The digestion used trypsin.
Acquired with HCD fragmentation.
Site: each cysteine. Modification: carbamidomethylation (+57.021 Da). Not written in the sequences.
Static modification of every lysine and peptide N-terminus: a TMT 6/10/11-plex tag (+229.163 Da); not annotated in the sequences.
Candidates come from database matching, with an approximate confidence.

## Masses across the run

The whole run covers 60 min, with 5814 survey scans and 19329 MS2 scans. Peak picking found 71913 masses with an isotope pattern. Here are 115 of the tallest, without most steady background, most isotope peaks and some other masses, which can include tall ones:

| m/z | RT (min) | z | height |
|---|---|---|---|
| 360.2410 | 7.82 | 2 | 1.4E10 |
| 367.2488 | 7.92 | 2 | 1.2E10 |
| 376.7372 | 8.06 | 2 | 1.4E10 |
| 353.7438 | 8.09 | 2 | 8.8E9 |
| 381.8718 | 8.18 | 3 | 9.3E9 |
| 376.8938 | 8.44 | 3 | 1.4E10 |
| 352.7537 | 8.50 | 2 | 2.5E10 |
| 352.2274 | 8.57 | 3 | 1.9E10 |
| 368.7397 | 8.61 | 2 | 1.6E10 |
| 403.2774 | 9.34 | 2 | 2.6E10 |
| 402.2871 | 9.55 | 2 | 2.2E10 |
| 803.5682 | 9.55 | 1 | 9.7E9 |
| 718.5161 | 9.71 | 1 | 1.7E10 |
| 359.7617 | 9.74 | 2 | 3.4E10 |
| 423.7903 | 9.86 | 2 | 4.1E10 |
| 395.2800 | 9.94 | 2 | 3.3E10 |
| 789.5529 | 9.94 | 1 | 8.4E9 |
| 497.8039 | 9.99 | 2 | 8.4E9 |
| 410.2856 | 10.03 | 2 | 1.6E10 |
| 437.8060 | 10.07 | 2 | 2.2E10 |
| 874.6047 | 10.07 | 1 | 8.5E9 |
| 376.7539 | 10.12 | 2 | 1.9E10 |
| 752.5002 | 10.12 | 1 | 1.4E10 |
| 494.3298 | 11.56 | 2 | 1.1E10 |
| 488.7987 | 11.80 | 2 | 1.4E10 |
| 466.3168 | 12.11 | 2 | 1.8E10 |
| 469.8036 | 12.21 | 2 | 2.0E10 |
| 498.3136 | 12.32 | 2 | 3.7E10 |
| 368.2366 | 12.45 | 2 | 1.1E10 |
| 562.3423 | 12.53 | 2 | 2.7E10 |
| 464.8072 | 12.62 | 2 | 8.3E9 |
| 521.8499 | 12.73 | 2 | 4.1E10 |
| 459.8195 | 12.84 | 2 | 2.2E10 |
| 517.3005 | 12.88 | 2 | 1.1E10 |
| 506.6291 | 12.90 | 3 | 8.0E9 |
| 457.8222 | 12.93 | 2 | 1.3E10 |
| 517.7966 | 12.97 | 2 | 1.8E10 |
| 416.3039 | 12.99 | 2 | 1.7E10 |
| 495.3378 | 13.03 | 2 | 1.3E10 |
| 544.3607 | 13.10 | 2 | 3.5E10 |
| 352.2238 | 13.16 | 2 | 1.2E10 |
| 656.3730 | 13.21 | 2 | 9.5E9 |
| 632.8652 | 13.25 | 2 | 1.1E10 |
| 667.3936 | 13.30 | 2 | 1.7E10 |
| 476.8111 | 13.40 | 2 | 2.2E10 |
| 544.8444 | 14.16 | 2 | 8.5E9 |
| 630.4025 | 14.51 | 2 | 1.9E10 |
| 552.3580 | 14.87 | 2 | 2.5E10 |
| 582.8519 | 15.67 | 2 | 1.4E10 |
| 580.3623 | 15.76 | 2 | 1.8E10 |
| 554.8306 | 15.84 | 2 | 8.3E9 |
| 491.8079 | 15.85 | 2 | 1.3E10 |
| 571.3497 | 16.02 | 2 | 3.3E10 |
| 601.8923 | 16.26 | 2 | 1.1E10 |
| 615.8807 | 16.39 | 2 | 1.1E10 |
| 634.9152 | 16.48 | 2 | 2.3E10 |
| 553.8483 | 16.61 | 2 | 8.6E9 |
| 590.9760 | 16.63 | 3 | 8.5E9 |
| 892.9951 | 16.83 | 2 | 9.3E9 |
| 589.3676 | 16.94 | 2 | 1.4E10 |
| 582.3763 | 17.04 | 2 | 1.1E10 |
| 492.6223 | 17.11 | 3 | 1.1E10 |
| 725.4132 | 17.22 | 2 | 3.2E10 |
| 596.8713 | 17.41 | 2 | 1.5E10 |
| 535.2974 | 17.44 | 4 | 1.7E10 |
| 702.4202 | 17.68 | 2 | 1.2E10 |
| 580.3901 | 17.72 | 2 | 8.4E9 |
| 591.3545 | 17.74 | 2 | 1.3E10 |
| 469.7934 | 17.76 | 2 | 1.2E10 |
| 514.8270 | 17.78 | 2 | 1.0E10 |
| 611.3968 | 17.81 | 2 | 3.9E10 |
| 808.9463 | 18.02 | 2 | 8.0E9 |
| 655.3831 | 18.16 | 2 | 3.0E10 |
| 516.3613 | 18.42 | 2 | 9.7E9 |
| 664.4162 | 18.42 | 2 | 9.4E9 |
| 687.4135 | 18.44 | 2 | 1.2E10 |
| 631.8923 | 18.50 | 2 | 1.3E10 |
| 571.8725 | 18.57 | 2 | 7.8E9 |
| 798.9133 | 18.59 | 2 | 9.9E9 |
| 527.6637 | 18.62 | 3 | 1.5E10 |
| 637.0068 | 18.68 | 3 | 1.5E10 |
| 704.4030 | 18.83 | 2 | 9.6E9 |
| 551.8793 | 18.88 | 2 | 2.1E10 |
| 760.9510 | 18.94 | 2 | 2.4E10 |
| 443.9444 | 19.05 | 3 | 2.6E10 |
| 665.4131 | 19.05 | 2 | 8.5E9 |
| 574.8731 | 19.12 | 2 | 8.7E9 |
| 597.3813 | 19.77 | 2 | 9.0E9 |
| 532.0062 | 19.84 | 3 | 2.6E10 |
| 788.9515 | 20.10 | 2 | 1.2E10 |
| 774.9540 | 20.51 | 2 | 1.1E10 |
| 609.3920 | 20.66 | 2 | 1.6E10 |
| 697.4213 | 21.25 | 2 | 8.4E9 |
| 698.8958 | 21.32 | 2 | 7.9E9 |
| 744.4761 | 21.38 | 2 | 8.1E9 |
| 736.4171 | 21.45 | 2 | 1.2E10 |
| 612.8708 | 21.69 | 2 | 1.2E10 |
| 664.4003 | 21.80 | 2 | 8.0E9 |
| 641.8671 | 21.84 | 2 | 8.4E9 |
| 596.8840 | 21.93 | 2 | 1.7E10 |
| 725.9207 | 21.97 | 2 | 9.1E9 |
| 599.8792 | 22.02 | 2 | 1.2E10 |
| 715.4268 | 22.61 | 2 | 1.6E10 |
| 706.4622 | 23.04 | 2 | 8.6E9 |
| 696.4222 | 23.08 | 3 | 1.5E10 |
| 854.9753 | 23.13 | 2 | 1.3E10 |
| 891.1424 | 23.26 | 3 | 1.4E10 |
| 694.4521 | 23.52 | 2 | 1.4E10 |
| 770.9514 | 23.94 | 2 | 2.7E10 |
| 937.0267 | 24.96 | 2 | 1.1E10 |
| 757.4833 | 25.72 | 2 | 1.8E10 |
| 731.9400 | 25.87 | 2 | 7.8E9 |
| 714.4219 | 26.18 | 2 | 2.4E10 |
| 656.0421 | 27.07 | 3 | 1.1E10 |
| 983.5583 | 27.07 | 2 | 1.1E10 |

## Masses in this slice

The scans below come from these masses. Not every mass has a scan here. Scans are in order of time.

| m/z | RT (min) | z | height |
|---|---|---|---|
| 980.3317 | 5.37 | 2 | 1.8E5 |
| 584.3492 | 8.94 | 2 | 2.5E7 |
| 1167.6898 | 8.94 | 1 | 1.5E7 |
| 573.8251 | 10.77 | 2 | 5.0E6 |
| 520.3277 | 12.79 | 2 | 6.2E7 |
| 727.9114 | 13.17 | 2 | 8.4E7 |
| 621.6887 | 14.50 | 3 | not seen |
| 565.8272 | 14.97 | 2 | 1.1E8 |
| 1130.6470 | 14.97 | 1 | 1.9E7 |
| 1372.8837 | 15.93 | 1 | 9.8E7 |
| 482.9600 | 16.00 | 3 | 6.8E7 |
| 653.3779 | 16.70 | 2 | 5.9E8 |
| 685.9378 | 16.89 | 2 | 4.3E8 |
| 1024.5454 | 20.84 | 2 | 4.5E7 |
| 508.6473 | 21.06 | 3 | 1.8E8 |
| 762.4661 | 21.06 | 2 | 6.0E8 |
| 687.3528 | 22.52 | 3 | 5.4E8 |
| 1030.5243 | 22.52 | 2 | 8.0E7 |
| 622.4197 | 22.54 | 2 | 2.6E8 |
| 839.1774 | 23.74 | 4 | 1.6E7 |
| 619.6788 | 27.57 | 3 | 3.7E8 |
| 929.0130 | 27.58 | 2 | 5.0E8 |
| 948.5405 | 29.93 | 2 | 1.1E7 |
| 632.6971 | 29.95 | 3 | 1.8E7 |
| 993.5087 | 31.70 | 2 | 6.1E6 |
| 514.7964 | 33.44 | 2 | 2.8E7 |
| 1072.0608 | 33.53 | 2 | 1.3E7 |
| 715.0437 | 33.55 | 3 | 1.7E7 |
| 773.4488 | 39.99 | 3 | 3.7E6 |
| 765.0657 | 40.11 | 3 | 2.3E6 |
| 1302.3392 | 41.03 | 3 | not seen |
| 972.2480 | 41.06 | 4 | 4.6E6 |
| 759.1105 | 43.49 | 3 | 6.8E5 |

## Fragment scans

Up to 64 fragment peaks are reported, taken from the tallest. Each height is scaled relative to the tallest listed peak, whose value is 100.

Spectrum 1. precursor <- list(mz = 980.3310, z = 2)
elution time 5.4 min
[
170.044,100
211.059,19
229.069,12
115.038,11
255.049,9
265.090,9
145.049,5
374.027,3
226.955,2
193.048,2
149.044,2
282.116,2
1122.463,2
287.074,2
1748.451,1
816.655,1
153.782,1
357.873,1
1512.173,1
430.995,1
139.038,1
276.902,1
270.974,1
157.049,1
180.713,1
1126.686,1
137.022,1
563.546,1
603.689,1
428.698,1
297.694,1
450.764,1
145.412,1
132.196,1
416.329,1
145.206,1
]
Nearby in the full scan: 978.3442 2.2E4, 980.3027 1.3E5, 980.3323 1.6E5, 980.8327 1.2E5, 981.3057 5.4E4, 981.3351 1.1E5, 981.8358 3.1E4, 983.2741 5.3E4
Peptide candidates: no confident match

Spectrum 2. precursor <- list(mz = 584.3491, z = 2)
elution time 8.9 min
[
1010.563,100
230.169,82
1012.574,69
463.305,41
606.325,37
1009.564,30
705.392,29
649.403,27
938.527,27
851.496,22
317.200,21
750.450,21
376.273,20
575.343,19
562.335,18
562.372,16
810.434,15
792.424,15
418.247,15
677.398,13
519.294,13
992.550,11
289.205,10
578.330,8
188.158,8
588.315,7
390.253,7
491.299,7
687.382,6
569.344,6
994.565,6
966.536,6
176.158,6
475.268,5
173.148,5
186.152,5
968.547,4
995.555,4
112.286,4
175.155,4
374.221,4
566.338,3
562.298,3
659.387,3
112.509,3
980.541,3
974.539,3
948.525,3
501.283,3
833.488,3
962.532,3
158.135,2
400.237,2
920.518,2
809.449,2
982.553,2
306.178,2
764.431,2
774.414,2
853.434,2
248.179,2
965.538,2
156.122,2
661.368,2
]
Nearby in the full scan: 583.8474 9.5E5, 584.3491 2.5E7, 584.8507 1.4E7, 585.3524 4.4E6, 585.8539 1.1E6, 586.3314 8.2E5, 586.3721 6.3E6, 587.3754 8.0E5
Peptide candidates:
1. STTSVSK (prob. 99%)
Annotation: [(376.273, "y1"), (463.305, "y2"), (562.372, "y3"), (649.403, "y4"), (750.450, "y5"), (851.496, "y6"), (317.200, "b1"), (418.247, "b2"), (519.294, "b3"), (606.325, "b4"), (705.392, "b5"), (792.424, "b6"), (833.488, "y6-18"), (400.237, "b2-18"), (501.283, "b3-18"), (588.315, "b4-18"), (687.382, "b5-18"), (774.414, "b6-18"), (289.205, "a1"), (390.253, "a2"), (491.299, "a3"), (578.330, "a4"), (677.398, "a5"), (764.431, "a6"), (575.343, "precursor-18^2"), (230.169, "tag ion")]

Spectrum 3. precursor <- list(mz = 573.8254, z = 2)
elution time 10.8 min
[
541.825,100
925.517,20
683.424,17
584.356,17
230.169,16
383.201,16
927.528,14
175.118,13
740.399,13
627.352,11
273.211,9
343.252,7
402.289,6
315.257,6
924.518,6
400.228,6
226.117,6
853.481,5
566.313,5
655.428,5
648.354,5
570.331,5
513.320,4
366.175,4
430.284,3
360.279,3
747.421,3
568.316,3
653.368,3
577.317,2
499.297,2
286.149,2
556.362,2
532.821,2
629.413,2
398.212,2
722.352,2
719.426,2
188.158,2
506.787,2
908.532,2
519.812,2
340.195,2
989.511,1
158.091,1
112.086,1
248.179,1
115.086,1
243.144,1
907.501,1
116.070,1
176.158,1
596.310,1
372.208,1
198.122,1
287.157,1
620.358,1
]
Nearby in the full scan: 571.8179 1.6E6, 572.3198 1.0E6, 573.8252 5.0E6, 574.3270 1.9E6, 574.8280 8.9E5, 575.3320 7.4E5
Peptide candidates:
1. LSM[Oxidation]AVPQR (prob. 99%)
Annotation: [(175.118, "y1"), (400.228, "y3"), (499.297, "y4"), (570.331, "y5"), (343.252, "b1"), (430.284, "b2"), (577.317, "b3"), (648.354, "b4"), (747.421, "b5"), (158.091, "y1-17"), (286.149, "y2-17"), (383.201, "y3-17"), (653.368, "y6-64"), (740.399, "y7-64"), (513.320, "b3-64"), (584.356, "b4-64"), (683.424, "b5-64"), (908.532, "b7-64"), (315.257, "a1"), (402.289, "a2"), (620.358, "a4"), (719.426, "a5"), (541.825, "precursor-64^2"), (112.086, "immonium R-17"), (230.169, "tag ion")]

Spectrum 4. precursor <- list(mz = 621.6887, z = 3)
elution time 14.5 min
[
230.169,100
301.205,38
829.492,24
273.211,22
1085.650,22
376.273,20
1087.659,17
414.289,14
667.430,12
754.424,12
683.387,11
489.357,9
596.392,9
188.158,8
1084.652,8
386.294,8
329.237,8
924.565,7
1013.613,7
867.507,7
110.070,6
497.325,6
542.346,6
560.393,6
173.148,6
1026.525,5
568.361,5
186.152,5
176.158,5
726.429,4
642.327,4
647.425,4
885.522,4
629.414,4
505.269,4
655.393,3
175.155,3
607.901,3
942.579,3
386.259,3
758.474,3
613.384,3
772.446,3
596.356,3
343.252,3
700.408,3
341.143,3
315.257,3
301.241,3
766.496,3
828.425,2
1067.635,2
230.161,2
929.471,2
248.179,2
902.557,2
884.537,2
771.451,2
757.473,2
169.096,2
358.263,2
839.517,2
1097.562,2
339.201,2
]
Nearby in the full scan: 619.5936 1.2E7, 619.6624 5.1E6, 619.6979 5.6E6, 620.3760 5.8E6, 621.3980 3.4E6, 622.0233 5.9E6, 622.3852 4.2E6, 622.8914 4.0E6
Peptide candidates:
1. VPAVAVAPTSVHSSVGR (prob. 90%)
Annotation: [(505.269, "y5"), (642.327, "y6"), (828.425, "y8"), (929.471, "y9"), (1026.525, "y10"), (1097.562, "y11"), (329.237, "b1"), (497.325, "b3"), (596.392, "b4"), (667.430, "b5"), (766.496, "b6"), (301.241, "a1"), (110.070, "immonium H"), (230.169, "tag ion")]

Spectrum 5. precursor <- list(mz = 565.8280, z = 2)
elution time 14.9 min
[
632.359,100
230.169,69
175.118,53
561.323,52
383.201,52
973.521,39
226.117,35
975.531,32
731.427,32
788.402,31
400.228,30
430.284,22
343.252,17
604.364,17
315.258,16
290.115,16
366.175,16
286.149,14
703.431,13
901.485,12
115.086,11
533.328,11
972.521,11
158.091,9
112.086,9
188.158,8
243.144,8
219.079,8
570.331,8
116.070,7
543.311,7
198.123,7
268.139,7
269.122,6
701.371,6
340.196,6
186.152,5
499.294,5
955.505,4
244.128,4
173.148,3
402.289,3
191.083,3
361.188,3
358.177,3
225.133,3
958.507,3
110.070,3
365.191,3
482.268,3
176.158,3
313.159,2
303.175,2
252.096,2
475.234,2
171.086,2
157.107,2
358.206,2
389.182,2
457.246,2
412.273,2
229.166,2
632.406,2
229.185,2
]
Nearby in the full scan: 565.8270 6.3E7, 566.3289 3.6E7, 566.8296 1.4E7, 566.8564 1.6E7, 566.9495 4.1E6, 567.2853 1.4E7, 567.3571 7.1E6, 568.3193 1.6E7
Against scan 3, this peptide measures about 15.99 Da lighter. Shared peaks include that scan's b1, b2, y1, y3, y4 and y5. Moved by the same mass: that scan's b3 to 561.323, b4 to 632.359, b5 to 731.427.
Peptide candidates:
1. LSMAVPQR (prob. 99%)
Annotation: [(175.118, "y1"), (303.175, "y2"), (400.228, "y3"), (499.294, "y4"), (570.331, "y5"), (701.371, "y6"), (788.402, "y7"), (343.252, "b1"), (430.284, "b2"), (561.323, "b3"), (632.359, "b4"), (731.427, "b5"), (157.107, "y1-18"), (158.091, "y1-17"), (286.149, "y2-17"), (383.201, "y3-17"), (482.268, "y4-17"), (412.273, "b2-18"), (543.311, "b3-18"), (315.258, "a1"), (402.289, "a2"), (533.328, "a3"), (604.364, "a4"), (703.431, "a5"), (191.083, "internal SM-28"), (198.123, "internal PQ-28"), (219.079, "internal SM"), (226.117, "internal PQ"), (290.115, "internal SMA"), (389.182, "internal SMAV"), (112.086, "immonium R-17"), (230.169, "tag ion")]

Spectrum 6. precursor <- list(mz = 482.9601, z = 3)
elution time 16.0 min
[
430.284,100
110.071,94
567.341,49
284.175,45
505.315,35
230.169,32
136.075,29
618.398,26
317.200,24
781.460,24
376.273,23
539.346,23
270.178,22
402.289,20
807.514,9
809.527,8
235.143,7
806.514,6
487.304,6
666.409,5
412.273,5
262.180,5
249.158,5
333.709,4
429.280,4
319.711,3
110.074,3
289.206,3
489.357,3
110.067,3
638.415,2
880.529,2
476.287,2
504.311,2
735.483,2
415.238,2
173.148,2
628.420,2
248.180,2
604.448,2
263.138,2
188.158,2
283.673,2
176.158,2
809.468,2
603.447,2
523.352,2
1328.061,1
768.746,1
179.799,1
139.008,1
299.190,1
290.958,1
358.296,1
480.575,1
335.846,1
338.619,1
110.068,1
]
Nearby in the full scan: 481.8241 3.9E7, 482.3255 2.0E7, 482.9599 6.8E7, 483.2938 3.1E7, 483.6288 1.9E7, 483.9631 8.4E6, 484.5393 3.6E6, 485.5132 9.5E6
Peptide candidates:
1. SLHVYLEK (prob. 99%)
Annotation: [(376.273, "y1"), (505.315, "y2"), (618.398, "y3"), (781.460, "y4"), (880.529, "y5"), (317.200, "b1"), (430.284, "b2"), (567.341, "b3"), (284.175, "b3^2"), (666.409, "b4"), (333.709, "b4^2"), (415.238, "b5^2"), (487.304, "y2-18"), (412.273, "b2-18"), (289.206, "a1"), (402.289, "a2"), (539.346, "a3"), (638.415, "a4"), (235.143, "internal VY-28"), (263.138, "internal VY"), (110.071, "immonium H"), (136.075, "immonium Y"), (230.169, "tag ion")]

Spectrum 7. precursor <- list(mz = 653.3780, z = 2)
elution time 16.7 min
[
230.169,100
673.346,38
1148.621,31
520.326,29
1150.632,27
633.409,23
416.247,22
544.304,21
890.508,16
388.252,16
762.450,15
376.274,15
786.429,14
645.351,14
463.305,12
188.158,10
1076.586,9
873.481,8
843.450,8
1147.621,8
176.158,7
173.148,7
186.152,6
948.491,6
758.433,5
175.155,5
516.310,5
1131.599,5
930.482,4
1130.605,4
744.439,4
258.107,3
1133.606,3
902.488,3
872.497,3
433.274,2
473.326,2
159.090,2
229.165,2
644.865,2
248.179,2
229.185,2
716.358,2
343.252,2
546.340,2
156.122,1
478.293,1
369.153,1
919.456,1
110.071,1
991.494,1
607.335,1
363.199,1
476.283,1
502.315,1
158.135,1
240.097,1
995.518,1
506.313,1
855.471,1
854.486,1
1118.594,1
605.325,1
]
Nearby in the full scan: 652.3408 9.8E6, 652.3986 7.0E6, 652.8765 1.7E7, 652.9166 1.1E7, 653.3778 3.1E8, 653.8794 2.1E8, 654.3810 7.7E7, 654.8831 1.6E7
Peptide candidates:
1. WQELGSK (prob. 99%)
Annotation: [(376.274, "y1"), (463.305, "y2"), (520.326, "y3"), (633.409, "y4"), (762.450, "y5"), (890.508, "y6"), (416.247, "b1"), (544.304, "b2"), (673.346, "b3"), (786.429, "b4"), (843.450, "b5"), (930.482, "b6"), (502.315, "y3-18"), (744.439, "y5-18"), (872.497, "y6-18"), (873.481, "y6-17"), (388.252, "a1"), (516.310, "a2"), (645.351, "a3"), (758.433, "a4"), (902.488, "a6"), (644.865, "precursor-17^2"), (240.097, "internal QE-18"), (258.107, "internal QE"), (159.090, "immonium W"), (230.169, "tag ion")]

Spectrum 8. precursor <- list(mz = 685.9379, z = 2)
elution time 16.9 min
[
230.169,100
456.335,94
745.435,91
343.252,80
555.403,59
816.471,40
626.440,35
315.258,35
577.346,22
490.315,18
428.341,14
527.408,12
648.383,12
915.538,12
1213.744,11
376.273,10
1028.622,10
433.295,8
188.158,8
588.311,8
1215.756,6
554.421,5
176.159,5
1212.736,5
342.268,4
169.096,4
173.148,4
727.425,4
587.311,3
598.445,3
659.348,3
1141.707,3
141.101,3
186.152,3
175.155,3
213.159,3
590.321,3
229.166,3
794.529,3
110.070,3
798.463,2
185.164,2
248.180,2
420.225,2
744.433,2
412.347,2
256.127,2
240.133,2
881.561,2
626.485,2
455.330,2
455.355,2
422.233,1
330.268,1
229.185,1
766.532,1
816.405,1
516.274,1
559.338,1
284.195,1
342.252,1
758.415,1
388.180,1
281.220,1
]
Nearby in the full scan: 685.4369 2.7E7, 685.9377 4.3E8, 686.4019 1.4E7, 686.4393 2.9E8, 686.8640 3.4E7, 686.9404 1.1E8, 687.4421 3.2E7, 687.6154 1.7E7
Peptide candidates:
1. LLVAPASGGK (prob. 99%)
Annotation: [(376.273, "y1"), (433.295, "y2"), (490.315, "y3"), (577.346, "y4"), (648.383, "y5"), (745.435, "y6"), (816.471, "y7"), (915.538, "y8"), (1028.622, "y9"), (343.252, "b1"), (456.335, "b2"), (555.403, "b3"), (626.440, "b4"), (794.529, "b6"), (881.561, "b7"), (559.338, "y4-18"), (727.425, "y6-18"), (798.463, "y7-18"), (315.258, "a1"), (428.341, "a2"), (527.408, "a3"), (598.445, "a4"), (766.532, "a6"), (141.101, "internal AP-28"), (169.096, "internal AP"), (185.164, "internal LV-28"), (213.159, "internal LV"), (240.133, "internal APA"), (256.127, "internal PAS"), (284.195, "internal LVA"), (230.169, "tag ion")]

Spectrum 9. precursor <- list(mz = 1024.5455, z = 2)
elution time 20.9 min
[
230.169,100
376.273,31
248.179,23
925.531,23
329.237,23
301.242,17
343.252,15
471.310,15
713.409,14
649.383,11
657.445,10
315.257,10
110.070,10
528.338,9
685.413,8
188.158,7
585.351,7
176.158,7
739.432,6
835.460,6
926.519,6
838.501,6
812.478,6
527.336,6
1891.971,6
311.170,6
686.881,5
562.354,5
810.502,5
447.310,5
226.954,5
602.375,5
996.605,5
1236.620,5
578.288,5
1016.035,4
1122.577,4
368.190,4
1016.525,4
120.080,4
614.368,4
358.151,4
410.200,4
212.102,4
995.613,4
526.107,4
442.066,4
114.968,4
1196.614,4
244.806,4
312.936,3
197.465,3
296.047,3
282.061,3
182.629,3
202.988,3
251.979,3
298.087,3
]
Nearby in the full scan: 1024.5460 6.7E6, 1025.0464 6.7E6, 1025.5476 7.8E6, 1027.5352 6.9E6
Peptide candidates:
1. LQNQVNGTEWSWK (prob. 99%)
Annotation: [(376.273, "y1"), (562.354, "y2"), (649.383, "y3"), (835.460, "y4"), (1122.577, "y7"), (1236.620, "y8"), (343.252, "b1"), (471.310, "b2"), (585.351, "b3"), (713.409, "b4"), (812.478, "b5"), (926.519, "b6"), (1196.614, "b9-17"), (315.257, "a1"), (685.413, "a4"), (1016.035, "precursor-17^2"), (230.169, "tag ion")]

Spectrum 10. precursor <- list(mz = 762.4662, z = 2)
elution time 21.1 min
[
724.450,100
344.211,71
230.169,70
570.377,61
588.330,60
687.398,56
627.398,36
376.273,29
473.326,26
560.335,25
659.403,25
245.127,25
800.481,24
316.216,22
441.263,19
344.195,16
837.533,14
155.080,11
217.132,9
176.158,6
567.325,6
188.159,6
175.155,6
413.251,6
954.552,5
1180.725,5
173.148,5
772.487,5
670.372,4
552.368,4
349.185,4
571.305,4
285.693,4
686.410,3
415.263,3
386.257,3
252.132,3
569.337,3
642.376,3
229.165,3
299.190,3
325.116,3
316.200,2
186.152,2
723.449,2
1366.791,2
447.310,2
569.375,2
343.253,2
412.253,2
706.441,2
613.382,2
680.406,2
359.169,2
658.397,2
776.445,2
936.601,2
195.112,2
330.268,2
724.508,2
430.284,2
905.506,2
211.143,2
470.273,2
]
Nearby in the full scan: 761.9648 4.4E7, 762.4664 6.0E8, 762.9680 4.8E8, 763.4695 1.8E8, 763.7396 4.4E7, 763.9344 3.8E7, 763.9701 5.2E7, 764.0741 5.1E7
Peptide candidates:
1. NPFVLPGPPK (prob. 99%)
Annotation: [(376.273, "y1"), (473.326, "y2"), (570.377, "y3"), (627.398, "y4"), (724.450, "y5"), (837.533, "y6"), (936.601, "y7"), (1180.725, "y9"), (344.211, "b1"), (441.263, "b2"), (588.330, "b3"), (687.398, "b4"), (800.481, "b5"), (954.552, "b7"), (552.368, "y3-18"), (571.305, "b3-17"), (670.372, "b4-17"), (316.216, "a1"), (560.335, "a3"), (659.403, "a4"), (772.487, "a5"), (155.080, "internal PG"), (195.112, "internal PP"), (211.143, "internal LP"), (217.132, "internal PF-28"), (245.127, "internal PF"), (252.132, "internal PGP"), (344.195, "internal PFV"), (349.185, "internal PGPP"), (230.169, "tag ion")]

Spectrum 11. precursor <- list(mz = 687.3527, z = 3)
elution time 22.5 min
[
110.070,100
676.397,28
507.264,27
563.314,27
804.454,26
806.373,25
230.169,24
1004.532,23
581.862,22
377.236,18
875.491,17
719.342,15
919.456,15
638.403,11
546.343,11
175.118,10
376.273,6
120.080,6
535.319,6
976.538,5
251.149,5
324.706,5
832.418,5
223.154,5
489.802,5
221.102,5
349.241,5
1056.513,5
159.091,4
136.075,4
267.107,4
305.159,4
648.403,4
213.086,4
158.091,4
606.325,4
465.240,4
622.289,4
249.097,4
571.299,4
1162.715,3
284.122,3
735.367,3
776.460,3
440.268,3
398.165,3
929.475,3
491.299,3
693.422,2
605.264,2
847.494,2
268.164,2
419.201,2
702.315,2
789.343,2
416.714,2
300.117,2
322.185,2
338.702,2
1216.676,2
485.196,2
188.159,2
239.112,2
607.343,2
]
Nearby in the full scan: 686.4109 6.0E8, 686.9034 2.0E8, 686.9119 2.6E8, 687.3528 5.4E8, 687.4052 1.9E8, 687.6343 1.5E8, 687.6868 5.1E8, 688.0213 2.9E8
Peptide candidates:
1. FWLQAEHLSPDANFR (prob. 99%)
Annotation: [(175.118, "y1"), (322.185, "y2"), (507.264, "y4"), (622.289, "y5"), (719.342, "y6"), (806.373, "y7"), (919.456, "y8"), (1056.513, "y9"), (377.236, "b1"), (563.314, "b2"), (676.397, "b3"), (804.454, "b4"), (875.491, "b5"), (1004.532, "b6"), (571.299, "b7^2"), (158.091, "y1-17"), (305.159, "y2-17"), (419.201, "y3-17"), (605.264, "y5-17"), (702.315, "y6-17"), (789.343, "y7-17"), (349.241, "a1"), (535.319, "a2"), (648.403, "a3"), (776.460, "a4"), (847.494, "a5"), (976.538, "a6"), (213.086, "internal PD"), (223.154, "internal HL-28"), (239.112, "internal EH-28"), (249.097, "internal EH-18"), (251.149, "internal HL"), (267.107, "internal EH"), (284.122, "internal PDA"), (300.117, "internal SPD"), (398.165, "internal PDAN"), (110.070, "immonium H"), (120.080, "immonium F"), (159.091, "immonium W"), (230.169, "tag ion")]
Probable second peptide in the scan: KYEVLALLYHEPPEDDK, charge 4, m/z 687.38; its peaks: y1 376.273, y2 491.299, y3 606.325, y4 735.367, y5 832.418, y6 929.475, b6 1162.715

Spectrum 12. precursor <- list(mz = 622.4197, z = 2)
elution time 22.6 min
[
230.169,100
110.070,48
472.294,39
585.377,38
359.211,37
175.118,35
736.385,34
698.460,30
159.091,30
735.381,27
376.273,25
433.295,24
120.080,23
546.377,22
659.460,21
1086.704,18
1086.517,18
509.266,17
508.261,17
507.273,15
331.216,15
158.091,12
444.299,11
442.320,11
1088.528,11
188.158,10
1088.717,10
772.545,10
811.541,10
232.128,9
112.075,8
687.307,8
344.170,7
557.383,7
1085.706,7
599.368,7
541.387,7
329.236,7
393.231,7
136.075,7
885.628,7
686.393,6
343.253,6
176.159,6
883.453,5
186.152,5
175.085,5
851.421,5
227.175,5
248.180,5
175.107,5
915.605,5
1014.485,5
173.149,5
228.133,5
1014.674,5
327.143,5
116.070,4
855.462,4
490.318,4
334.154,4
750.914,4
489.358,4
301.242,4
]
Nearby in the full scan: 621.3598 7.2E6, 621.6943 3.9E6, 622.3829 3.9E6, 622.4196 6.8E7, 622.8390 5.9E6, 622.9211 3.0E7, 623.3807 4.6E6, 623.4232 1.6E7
Peptide candidates:
1. ELILLGK (prob. 90%)
Annotation: [(376.273, "y1"), (433.295, "y2"), (546.377, "y3"), (659.460, "y4"), (772.545, "y5"), (885.628, "y6"), (359.211, "b1"), (472.294, "b2"), (585.377, "b3"), (698.460, "b4"), (811.541, "b5"), (331.216, "a1"), (444.299, "a2"), (557.383, "a3"), (230.169, "tag ion")]

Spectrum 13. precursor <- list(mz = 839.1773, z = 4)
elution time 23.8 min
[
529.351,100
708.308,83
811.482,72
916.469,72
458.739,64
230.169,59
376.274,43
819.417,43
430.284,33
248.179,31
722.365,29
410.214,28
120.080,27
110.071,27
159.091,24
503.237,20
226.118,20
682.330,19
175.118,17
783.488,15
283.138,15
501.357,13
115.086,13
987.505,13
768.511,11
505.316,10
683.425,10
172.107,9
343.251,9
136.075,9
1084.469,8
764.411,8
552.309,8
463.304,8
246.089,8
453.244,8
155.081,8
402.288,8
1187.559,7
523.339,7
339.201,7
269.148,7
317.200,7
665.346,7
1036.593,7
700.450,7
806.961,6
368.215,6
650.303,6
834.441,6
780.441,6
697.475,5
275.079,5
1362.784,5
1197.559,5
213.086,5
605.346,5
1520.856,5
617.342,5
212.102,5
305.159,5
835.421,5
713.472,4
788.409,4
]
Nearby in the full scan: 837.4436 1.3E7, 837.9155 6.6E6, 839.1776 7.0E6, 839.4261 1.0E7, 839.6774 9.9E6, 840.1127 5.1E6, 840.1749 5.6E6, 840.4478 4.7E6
Peptide candidates:
1. SLVPGQPQLNVCNQAVMNWAPPGCEK with an M+1 precursor (prob. 98%)
Annotation: [(376.274, "y1"), (505.316, "y2"), (665.346, "y3"), (722.365, "y4"), (819.417, "y5"), (410.214, "y5^2"), (916.469, "y6"), (458.739, "y6^2"), (987.505, "y7"), (317.200, "b1"), (430.284, "b2"), (529.351, "b3"), (683.425, "b5"), (811.482, "b6"), (1036.593, "b8"), (1362.784, "b11"), (402.288, "a2"), (501.357, "a3"), (783.488, "a6"), (155.081, "internal PG"), (226.118, "internal QP"), (246.089, "internal MN"), (275.079, "internal CN"), (283.138, "internal PGQ"), (339.201, "internal PQL"), (453.244, "internal PQLN"), (552.309, "internal PQLNV"), (159.091, "immonium W"), (230.169, "tag ion")]

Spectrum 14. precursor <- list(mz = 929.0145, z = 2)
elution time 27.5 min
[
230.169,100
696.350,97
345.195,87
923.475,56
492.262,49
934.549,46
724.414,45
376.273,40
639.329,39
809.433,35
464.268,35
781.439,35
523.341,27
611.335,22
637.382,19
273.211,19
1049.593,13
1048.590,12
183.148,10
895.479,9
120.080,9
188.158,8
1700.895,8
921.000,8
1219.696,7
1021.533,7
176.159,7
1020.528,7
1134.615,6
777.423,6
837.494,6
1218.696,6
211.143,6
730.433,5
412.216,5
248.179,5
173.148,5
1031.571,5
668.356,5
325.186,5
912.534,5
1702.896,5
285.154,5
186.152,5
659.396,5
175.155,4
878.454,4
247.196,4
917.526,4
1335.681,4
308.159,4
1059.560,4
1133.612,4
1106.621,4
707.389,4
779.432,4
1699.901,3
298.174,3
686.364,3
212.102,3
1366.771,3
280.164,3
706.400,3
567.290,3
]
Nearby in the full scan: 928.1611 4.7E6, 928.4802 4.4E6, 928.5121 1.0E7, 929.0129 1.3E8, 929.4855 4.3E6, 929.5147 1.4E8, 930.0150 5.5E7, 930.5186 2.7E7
Peptide candidates:
1. DFFGINPISNFK (prob. 99%)
Annotation: [(376.273, "y1"), (523.341, "y2"), (637.382, "y3"), (724.414, "y4"), (837.494, "y5"), (934.549, "y6"), (1048.590, "y7"), (1218.696, "y9"), (345.195, "b1"), (492.262, "b2"), (639.329, "b3"), (696.350, "b4"), (809.433, "b5"), (923.475, "b6"), (1020.528, "b7"), (1133.612, "b8"), (706.400, "y4-18"), (707.389, "y4-17"), (917.526, "y6-17"), (1031.571, "y7-17"), (464.268, "a2"), (611.335, "a3"), (668.356, "a4"), (781.439, "a5"), (895.479, "a6"), (183.148, "internal PI-28"), (211.143, "internal PI"), (212.102, "internal NP"), (280.164, "internal PIS-18"), (285.154, "internal GIN"), (298.174, "internal PIS"), (325.186, "internal INP"), (412.216, "internal NPIS"), (120.080, "immonium F"), (230.169, "tag ion"), (1021.533, "b7 iso1"), (1049.593, "y7 iso1"), (1219.696, "y9 iso1")]

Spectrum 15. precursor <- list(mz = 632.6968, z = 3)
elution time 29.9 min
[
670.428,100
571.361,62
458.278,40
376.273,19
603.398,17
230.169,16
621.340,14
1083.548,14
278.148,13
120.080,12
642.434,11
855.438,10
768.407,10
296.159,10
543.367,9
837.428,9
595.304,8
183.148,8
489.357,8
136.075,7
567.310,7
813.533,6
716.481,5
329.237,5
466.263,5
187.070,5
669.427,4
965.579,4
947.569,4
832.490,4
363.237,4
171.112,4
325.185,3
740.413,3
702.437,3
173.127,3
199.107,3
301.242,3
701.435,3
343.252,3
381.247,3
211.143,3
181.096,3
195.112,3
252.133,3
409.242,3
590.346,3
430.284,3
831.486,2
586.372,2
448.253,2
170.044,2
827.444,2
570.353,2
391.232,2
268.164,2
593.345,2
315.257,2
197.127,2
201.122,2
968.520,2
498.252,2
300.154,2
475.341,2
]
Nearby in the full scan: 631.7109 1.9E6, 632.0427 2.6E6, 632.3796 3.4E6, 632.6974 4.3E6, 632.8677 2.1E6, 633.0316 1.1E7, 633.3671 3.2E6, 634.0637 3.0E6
Peptide candidates:
1. IDYFSLDPLNIK (prob. 99%)
Annotation: [(376.273, "y1"), (489.357, "y2"), (603.398, "y3"), (716.481, "y4"), (813.533, "y5"), (343.252, "b1"), (458.278, "b2"), (621.340, "b3"), (768.407, "b4"), (855.438, "b5"), (968.520, "b6"), (1083.548, "b7"), (586.372, "y3-17"), (837.428, "b5-18"), (315.257, "a1"), (430.284, "a2"), (593.345, "a3"), (740.413, "a4"), (827.444, "a5"), (325.185, "internal PLN"), (120.080, "immonium F"), (136.075, "immonium Y"), (230.169, "tag ion")]

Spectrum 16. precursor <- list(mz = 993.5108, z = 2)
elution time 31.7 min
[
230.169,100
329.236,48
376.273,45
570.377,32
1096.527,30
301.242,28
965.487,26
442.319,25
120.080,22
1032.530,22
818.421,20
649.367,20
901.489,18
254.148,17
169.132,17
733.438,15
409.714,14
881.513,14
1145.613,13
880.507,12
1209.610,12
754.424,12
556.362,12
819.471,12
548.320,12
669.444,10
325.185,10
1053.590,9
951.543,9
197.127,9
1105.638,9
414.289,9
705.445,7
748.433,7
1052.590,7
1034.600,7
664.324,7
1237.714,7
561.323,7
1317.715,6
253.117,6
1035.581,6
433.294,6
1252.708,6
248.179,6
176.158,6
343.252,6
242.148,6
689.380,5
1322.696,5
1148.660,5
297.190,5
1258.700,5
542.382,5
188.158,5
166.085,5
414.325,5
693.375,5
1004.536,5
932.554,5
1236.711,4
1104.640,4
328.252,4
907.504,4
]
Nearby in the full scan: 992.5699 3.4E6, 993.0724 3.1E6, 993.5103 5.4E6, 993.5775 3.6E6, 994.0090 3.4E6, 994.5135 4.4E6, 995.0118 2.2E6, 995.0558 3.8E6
Peptide candidates:
1. LAM[Oxidation]QEFMILPVGASSF (prob. 99%)
Annotation: [(166.085, "y1"), (253.117, "y2"), (664.324, "y7"), (343.252, "b1"), (414.289, "b2"), (561.323, "b3"), (689.380, "b4"), (818.421, "b5"), (965.487, "b6"), (1096.527, "b7"), (1209.610, "b8"), (1322.696, "b9"), (754.424, "b5-64"), (901.489, "b6-64"), (1032.530, "b7-64"), (1145.613, "b8-64"), (1258.700, "b9-64"), (120.080, "immonium F"), (230.169, "tag ion")]

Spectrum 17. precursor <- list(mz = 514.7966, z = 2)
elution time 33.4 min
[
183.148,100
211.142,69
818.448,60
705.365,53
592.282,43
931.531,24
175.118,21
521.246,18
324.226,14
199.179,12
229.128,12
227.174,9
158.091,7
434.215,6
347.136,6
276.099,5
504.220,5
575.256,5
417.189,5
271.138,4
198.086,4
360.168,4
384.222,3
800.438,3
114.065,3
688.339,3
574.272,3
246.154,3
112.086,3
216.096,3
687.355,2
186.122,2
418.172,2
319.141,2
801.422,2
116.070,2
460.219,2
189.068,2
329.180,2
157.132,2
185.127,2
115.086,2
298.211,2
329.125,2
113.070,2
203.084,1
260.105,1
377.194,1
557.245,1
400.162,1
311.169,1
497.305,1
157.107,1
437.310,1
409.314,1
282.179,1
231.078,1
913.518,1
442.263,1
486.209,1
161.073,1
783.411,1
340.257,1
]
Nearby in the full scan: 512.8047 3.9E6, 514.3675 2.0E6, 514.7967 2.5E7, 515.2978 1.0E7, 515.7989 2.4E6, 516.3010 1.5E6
Peptide candidates: unassigned

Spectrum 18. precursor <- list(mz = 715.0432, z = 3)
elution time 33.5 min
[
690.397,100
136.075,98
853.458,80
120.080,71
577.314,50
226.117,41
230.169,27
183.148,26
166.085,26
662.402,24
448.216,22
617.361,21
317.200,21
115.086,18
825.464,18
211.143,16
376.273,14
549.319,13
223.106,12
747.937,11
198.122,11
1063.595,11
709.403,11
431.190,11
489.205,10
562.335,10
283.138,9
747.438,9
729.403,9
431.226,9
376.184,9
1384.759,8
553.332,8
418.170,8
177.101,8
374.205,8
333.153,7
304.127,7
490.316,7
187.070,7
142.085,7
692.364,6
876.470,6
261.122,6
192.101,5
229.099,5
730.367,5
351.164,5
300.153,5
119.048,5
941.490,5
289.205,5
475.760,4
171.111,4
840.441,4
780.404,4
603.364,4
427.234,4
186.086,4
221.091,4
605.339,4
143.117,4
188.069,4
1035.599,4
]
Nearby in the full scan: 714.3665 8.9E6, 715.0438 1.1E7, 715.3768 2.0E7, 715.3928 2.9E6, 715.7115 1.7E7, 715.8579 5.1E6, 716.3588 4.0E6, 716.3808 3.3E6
Peptide candidates:
1. SPYLYPLYGLGELPQGF (prob. 99%)
Annotation: [(166.085, "y1"), (223.106, "y2"), (351.164, "y3"), (448.216, "y4"), (317.200, "b1"), (577.314, "b3"), (690.397, "b4"), (853.458, "b5"), (1063.595, "b7"), (333.153, "y3-18"), (431.190, "y4-17"), (289.205, "a1"), (549.319, "a3"), (662.402, "a4"), (825.464, "a5"), (1035.599, "a7"), (143.117, "internal GL-28"), (171.111, "internal GL"), (183.148, "internal PL-28"), (186.086, "internal QG"), (187.070, "internal GE"), (198.122, "internal PQ-28"), (211.143, "internal PL"), (221.091, "internal YG"), (226.117, "internal PQ"), (261.122, "internal PY"), (283.138, "internal PQG"), (300.153, "internal LGE"), (374.205, "internal PYL"), (431.226, "internal PLYG"), (120.080, "immonium F"), (136.075, "immonium Y"), (230.169, "tag ion")]

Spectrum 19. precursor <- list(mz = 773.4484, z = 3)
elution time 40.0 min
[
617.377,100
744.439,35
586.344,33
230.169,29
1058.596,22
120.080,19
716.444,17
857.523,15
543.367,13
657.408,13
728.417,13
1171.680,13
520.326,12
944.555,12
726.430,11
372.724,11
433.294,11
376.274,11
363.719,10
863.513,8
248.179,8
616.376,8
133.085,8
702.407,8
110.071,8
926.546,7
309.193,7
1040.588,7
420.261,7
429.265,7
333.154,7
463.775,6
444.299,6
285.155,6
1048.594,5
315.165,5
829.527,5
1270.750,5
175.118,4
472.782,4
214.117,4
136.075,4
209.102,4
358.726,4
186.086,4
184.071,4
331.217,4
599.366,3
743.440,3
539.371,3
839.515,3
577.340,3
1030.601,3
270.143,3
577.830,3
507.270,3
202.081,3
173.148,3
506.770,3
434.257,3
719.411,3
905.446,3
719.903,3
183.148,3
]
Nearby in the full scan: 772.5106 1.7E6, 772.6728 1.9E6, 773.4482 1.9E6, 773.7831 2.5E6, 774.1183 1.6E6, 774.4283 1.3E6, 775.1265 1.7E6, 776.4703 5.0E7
Peptide candidates:
1. TLVNSISNLVNAFVPSGK (prob. 99%)
Annotation: [(376.274, "y1"), (433.294, "y2"), (520.326, "y3"), (617.377, "y4"), (309.193, "y4^2"), (716.444, "y5"), (358.726, "y5^2"), (863.513, "y6"), (1048.594, "y8"), (331.217, "b1"), (444.299, "b2"), (543.367, "b3"), (657.408, "b4"), (744.439, "b5"), (857.523, "b6"), (944.555, "b7"), (1058.596, "b8"), (1171.680, "b9"), (1270.750, "b10"), (599.366, "y4-18"), (726.430, "b5-18"), (839.515, "b6-18"), (926.546, "b7-18"), (1040.588, "b8-18"), (829.527, "a6"), (1030.601, "a8"), (184.071, "internal NS-18"), (186.086, "internal NA"), (202.081, "internal NS"), (214.117, "internal VN"), (285.155, "internal VNA"), (315.165, "internal NSI"), (333.154, "internal NAF"), (120.080, "immonium F"), (230.169, "tag ion")]

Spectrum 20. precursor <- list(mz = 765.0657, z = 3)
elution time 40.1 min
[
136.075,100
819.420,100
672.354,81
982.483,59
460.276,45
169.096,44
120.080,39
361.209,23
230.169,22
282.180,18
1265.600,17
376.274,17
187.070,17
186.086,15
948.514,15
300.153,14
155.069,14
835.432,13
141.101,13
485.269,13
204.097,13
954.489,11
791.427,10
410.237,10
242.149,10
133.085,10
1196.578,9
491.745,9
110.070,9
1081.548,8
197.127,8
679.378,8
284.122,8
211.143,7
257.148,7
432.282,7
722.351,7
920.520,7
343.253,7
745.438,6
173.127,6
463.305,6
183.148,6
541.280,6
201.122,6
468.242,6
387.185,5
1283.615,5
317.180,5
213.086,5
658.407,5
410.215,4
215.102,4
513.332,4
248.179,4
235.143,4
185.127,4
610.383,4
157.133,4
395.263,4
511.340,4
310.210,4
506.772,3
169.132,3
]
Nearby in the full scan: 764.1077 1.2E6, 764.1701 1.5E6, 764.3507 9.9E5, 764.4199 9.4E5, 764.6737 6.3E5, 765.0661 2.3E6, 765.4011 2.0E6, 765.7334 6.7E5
Peptide candidates:
1. MVPDFYVDSIADLLPALQG (prob. 99%)
Annotation: [(204.097, "y2"), (317.180, "y3"), (485.269, "y5"), (361.209, "b1"), (460.276, "b2"), (672.354, "b4"), (819.420, "b5"), (982.483, "b6"), (1081.548, "b7"), (1196.578, "b8"), (1283.615, "b9"), (186.086, "y2-18"), (187.070, "y2-17"), (300.153, "y3-17"), (468.242, "y5-17"), (1265.600, "b9-18"), (432.282, "a2"), (791.427, "a5"), (954.489, "a6"), (141.101, "internal PA-28"), (157.133, "internal IA-28"), (169.096, "internal PA"), (169.132, "internal VP-28"), (173.127, "internal SI-28"), (183.148, "internal LP-28"), (185.127, "internal IA"), (197.127, "internal VP"), (201.122, "internal SI"), (211.143, "internal LP"), (213.086, "internal PD"), (215.102, "internal VD"), (242.149, "internal LQ"), (282.180, "internal LPA"), (387.185, "internal DSIA"), (395.263, "internal LLPA"), (410.237, "internal PALQ"), (120.080, "immonium F"), (136.075, "immonium Y"), (230.169, "tag ion")]

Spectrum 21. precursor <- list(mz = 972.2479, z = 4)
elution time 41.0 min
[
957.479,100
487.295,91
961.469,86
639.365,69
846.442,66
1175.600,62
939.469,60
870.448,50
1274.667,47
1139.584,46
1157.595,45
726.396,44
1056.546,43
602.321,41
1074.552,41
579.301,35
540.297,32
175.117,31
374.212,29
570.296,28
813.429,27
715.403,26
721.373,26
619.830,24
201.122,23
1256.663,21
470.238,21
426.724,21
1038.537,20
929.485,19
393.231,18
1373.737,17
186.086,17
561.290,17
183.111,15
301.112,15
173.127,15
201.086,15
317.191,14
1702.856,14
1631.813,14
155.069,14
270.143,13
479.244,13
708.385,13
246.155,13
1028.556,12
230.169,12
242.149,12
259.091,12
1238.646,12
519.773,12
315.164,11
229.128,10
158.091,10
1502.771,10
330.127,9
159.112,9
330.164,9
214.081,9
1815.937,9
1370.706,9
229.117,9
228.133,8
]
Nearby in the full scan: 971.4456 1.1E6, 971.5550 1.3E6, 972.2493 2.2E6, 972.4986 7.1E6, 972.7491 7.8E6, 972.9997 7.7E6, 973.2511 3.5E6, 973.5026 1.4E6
Peptide candidates:
1. YFVSSGSVTVNADSSVQLLAEEVVTLDMLDLGAAR (prob. 99%)
Annotation: [(175.117, "y1"), (246.155, "y2"), (317.191, "y3"), (374.212, "y4"), (487.295, "y5"), (602.321, "y6"), (715.403, "y7"), (846.442, "y8"), (961.469, "y9"), (1074.552, "y10"), (1175.600, "y11"), (1274.667, "y12"), (1373.737, "y13"), (1502.771, "y14"), (1631.813, "y15"), (1702.856, "y16"), (1815.937, "y17"), (393.231, "b1"), (540.297, "b2"), (639.365, "b3"), (726.396, "b4"), (813.429, "b5"), (870.448, "b6"), (957.479, "b7"), (1056.546, "b8"), (1157.595, "b9"), (1256.663, "b10"), (1370.706, "b11"), (158.091, "y1-17"), (229.128, "y2-17"), (579.301, "y11-18^2"), (708.385, "b4-18"), (939.469, "b7-18"), (1038.537, "b8-18"), (1139.584, "b9-18"), (1238.646, "b10-18"), (929.485, "a7"), (1028.556, "a8"), (173.127, "internal VT-28"), (183.111, "internal VT-18"), (186.086, "internal NA"), (201.086, "internal AE"), (201.122, "internal VT"), (228.133, "internal VQ"), (229.117, "internal EV"), (242.149, "internal QL"), (259.091, "internal EE"), (301.112, "internal NAD"), (315.164, "internal TVN"), (330.127, "internal AEE"), (330.164, "internal TLD"), (230.169, "tag ion")]

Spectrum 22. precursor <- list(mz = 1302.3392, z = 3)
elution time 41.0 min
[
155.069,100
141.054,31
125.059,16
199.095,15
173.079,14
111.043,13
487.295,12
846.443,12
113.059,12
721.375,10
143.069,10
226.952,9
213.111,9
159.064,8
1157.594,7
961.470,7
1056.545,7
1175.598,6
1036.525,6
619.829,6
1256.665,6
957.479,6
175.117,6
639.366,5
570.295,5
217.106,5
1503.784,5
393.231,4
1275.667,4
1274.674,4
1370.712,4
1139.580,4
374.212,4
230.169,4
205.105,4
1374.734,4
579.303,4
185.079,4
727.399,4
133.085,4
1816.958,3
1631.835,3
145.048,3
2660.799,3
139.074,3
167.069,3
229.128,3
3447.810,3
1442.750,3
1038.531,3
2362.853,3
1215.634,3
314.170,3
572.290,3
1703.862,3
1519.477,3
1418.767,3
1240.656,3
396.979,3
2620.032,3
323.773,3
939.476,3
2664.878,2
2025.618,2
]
Peptide candidates:
1. YFVSSGSVTVNADSSVQLLAEEVVTLDM[Oxidation]LDLGAAR with an M+3 precursor (prob. 85%)
Annotation: [(175.117, "y1"), (374.212, "y4"), (487.295, "y5"), (393.231, "b1"), (639.366, "b3"), (957.479, "b7"), (1056.545, "b8"), (1157.594, "b9"), (1256.665, "b10"), (1370.712, "b11"), (229.128, "y2-17"), (939.476, "b7-18"), (1038.531, "b8-18"), (1139.580, "b9-18"), (230.169, "tag ion")]

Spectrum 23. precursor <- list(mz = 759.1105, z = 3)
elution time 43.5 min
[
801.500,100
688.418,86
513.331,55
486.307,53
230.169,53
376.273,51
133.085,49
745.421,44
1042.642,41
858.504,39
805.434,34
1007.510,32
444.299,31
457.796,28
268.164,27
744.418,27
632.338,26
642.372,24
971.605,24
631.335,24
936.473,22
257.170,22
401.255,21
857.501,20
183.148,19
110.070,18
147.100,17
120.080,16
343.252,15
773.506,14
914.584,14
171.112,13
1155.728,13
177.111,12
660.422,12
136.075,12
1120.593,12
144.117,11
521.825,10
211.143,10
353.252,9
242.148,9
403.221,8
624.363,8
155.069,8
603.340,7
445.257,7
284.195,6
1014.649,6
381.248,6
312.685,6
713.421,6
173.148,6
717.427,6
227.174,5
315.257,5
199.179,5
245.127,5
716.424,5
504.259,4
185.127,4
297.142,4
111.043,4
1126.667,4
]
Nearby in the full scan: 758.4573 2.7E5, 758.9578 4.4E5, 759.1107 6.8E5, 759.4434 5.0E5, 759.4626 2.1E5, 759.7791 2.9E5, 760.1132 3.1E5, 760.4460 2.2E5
Peptide candidates:
1. LTPFILGALIAMYEHK (prob. 99%)
Annotation: [(376.273, "y1"), (513.331, "y2"), (257.170, "y2^2"), (642.372, "y3"), (805.434, "y4"), (403.221, "y4^2"), (936.473, "y5"), (1007.510, "y6"), (504.259, "y6^2"), (1120.593, "y7"), (343.252, "b1"), (444.299, "b2"), (688.418, "b4"), (801.500, "b5"), (914.584, "b6"), (971.605, "b7"), (1042.642, "b8"), (1155.728, "b9"), (624.363, "y3-18"), (312.685, "y3-18^2"), (315.257, "a1"), (660.422, "a4"), (773.506, "a5"), (1014.649, "a8"), (171.112, "internal LG"), (185.127, "internal AL"), (199.179, "internal IL-28"), (227.174, "internal IL"), (242.148, "internal LGA"), (245.127, "internal PF"), (284.195, "internal ILG"), (110.070, "immonium H"), (120.080, "immonium F"), (136.075, "immonium Y"), (230.169, "tag ion")]

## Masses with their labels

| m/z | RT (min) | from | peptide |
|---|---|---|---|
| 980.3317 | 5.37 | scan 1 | unlabelled |
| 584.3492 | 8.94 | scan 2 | STTSVSK |
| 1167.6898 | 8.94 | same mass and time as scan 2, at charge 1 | STTSVSK |
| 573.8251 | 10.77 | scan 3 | LSM[Oxidation]AVPQR |
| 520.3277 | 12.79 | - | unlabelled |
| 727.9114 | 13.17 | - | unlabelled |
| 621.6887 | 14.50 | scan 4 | VPAVAVAPTSVHSSVGR |
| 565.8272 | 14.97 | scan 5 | LSMAVPQR |
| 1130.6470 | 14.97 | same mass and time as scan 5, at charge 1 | LSMAVPQR |
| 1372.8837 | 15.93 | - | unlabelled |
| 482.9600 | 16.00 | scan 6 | SLHVYLEK |
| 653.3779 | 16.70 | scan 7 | WQELGSK |
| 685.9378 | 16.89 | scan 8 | LLVAPASGGK |
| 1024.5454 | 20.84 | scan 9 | LQNQVNGTEWSWK |
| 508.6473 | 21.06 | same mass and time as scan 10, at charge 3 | NPFVLPGPPK |
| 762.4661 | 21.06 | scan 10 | NPFVLPGPPK |
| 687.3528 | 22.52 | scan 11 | FWLQAEHLSPDANFR |
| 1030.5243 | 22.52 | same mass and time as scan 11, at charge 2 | FWLQAEHLSPDANFR |
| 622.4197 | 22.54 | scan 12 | ELILLGK |
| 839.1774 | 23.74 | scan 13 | SLVPGQPQLNVCNQAVMNWAPPGCEK with an M+1 precursor |
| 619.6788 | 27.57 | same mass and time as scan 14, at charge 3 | DFFGINPISNFK |
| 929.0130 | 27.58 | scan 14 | DFFGINPISNFK |
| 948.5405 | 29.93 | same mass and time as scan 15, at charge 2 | IDYFSLDPLNIK |
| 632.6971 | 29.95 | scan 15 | IDYFSLDPLNIK |
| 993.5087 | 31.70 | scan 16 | LAM[Oxidation]QEFMILPVGASSF |
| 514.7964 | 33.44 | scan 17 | unlabelled |
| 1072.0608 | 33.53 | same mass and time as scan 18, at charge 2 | SPYLYPLYGLGELPQGF |
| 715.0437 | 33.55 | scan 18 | SPYLYPLYGLGELPQGF |
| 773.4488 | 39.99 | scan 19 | TLVNSISNLVNAFVPSGK |
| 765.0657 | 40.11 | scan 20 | MVPDFYVDSIADLLPALQG |
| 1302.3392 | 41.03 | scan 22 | YFVSSGSVTVNADSSVQLLAEEVVTLDM[Oxidation]LDLGAAR with an M+3 precursor |
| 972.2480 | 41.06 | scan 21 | YFVSSGSVTVNADSSVQLLAEEVVTLDMLDLGAAR |
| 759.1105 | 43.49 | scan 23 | LTPFILGALIAMYEHK |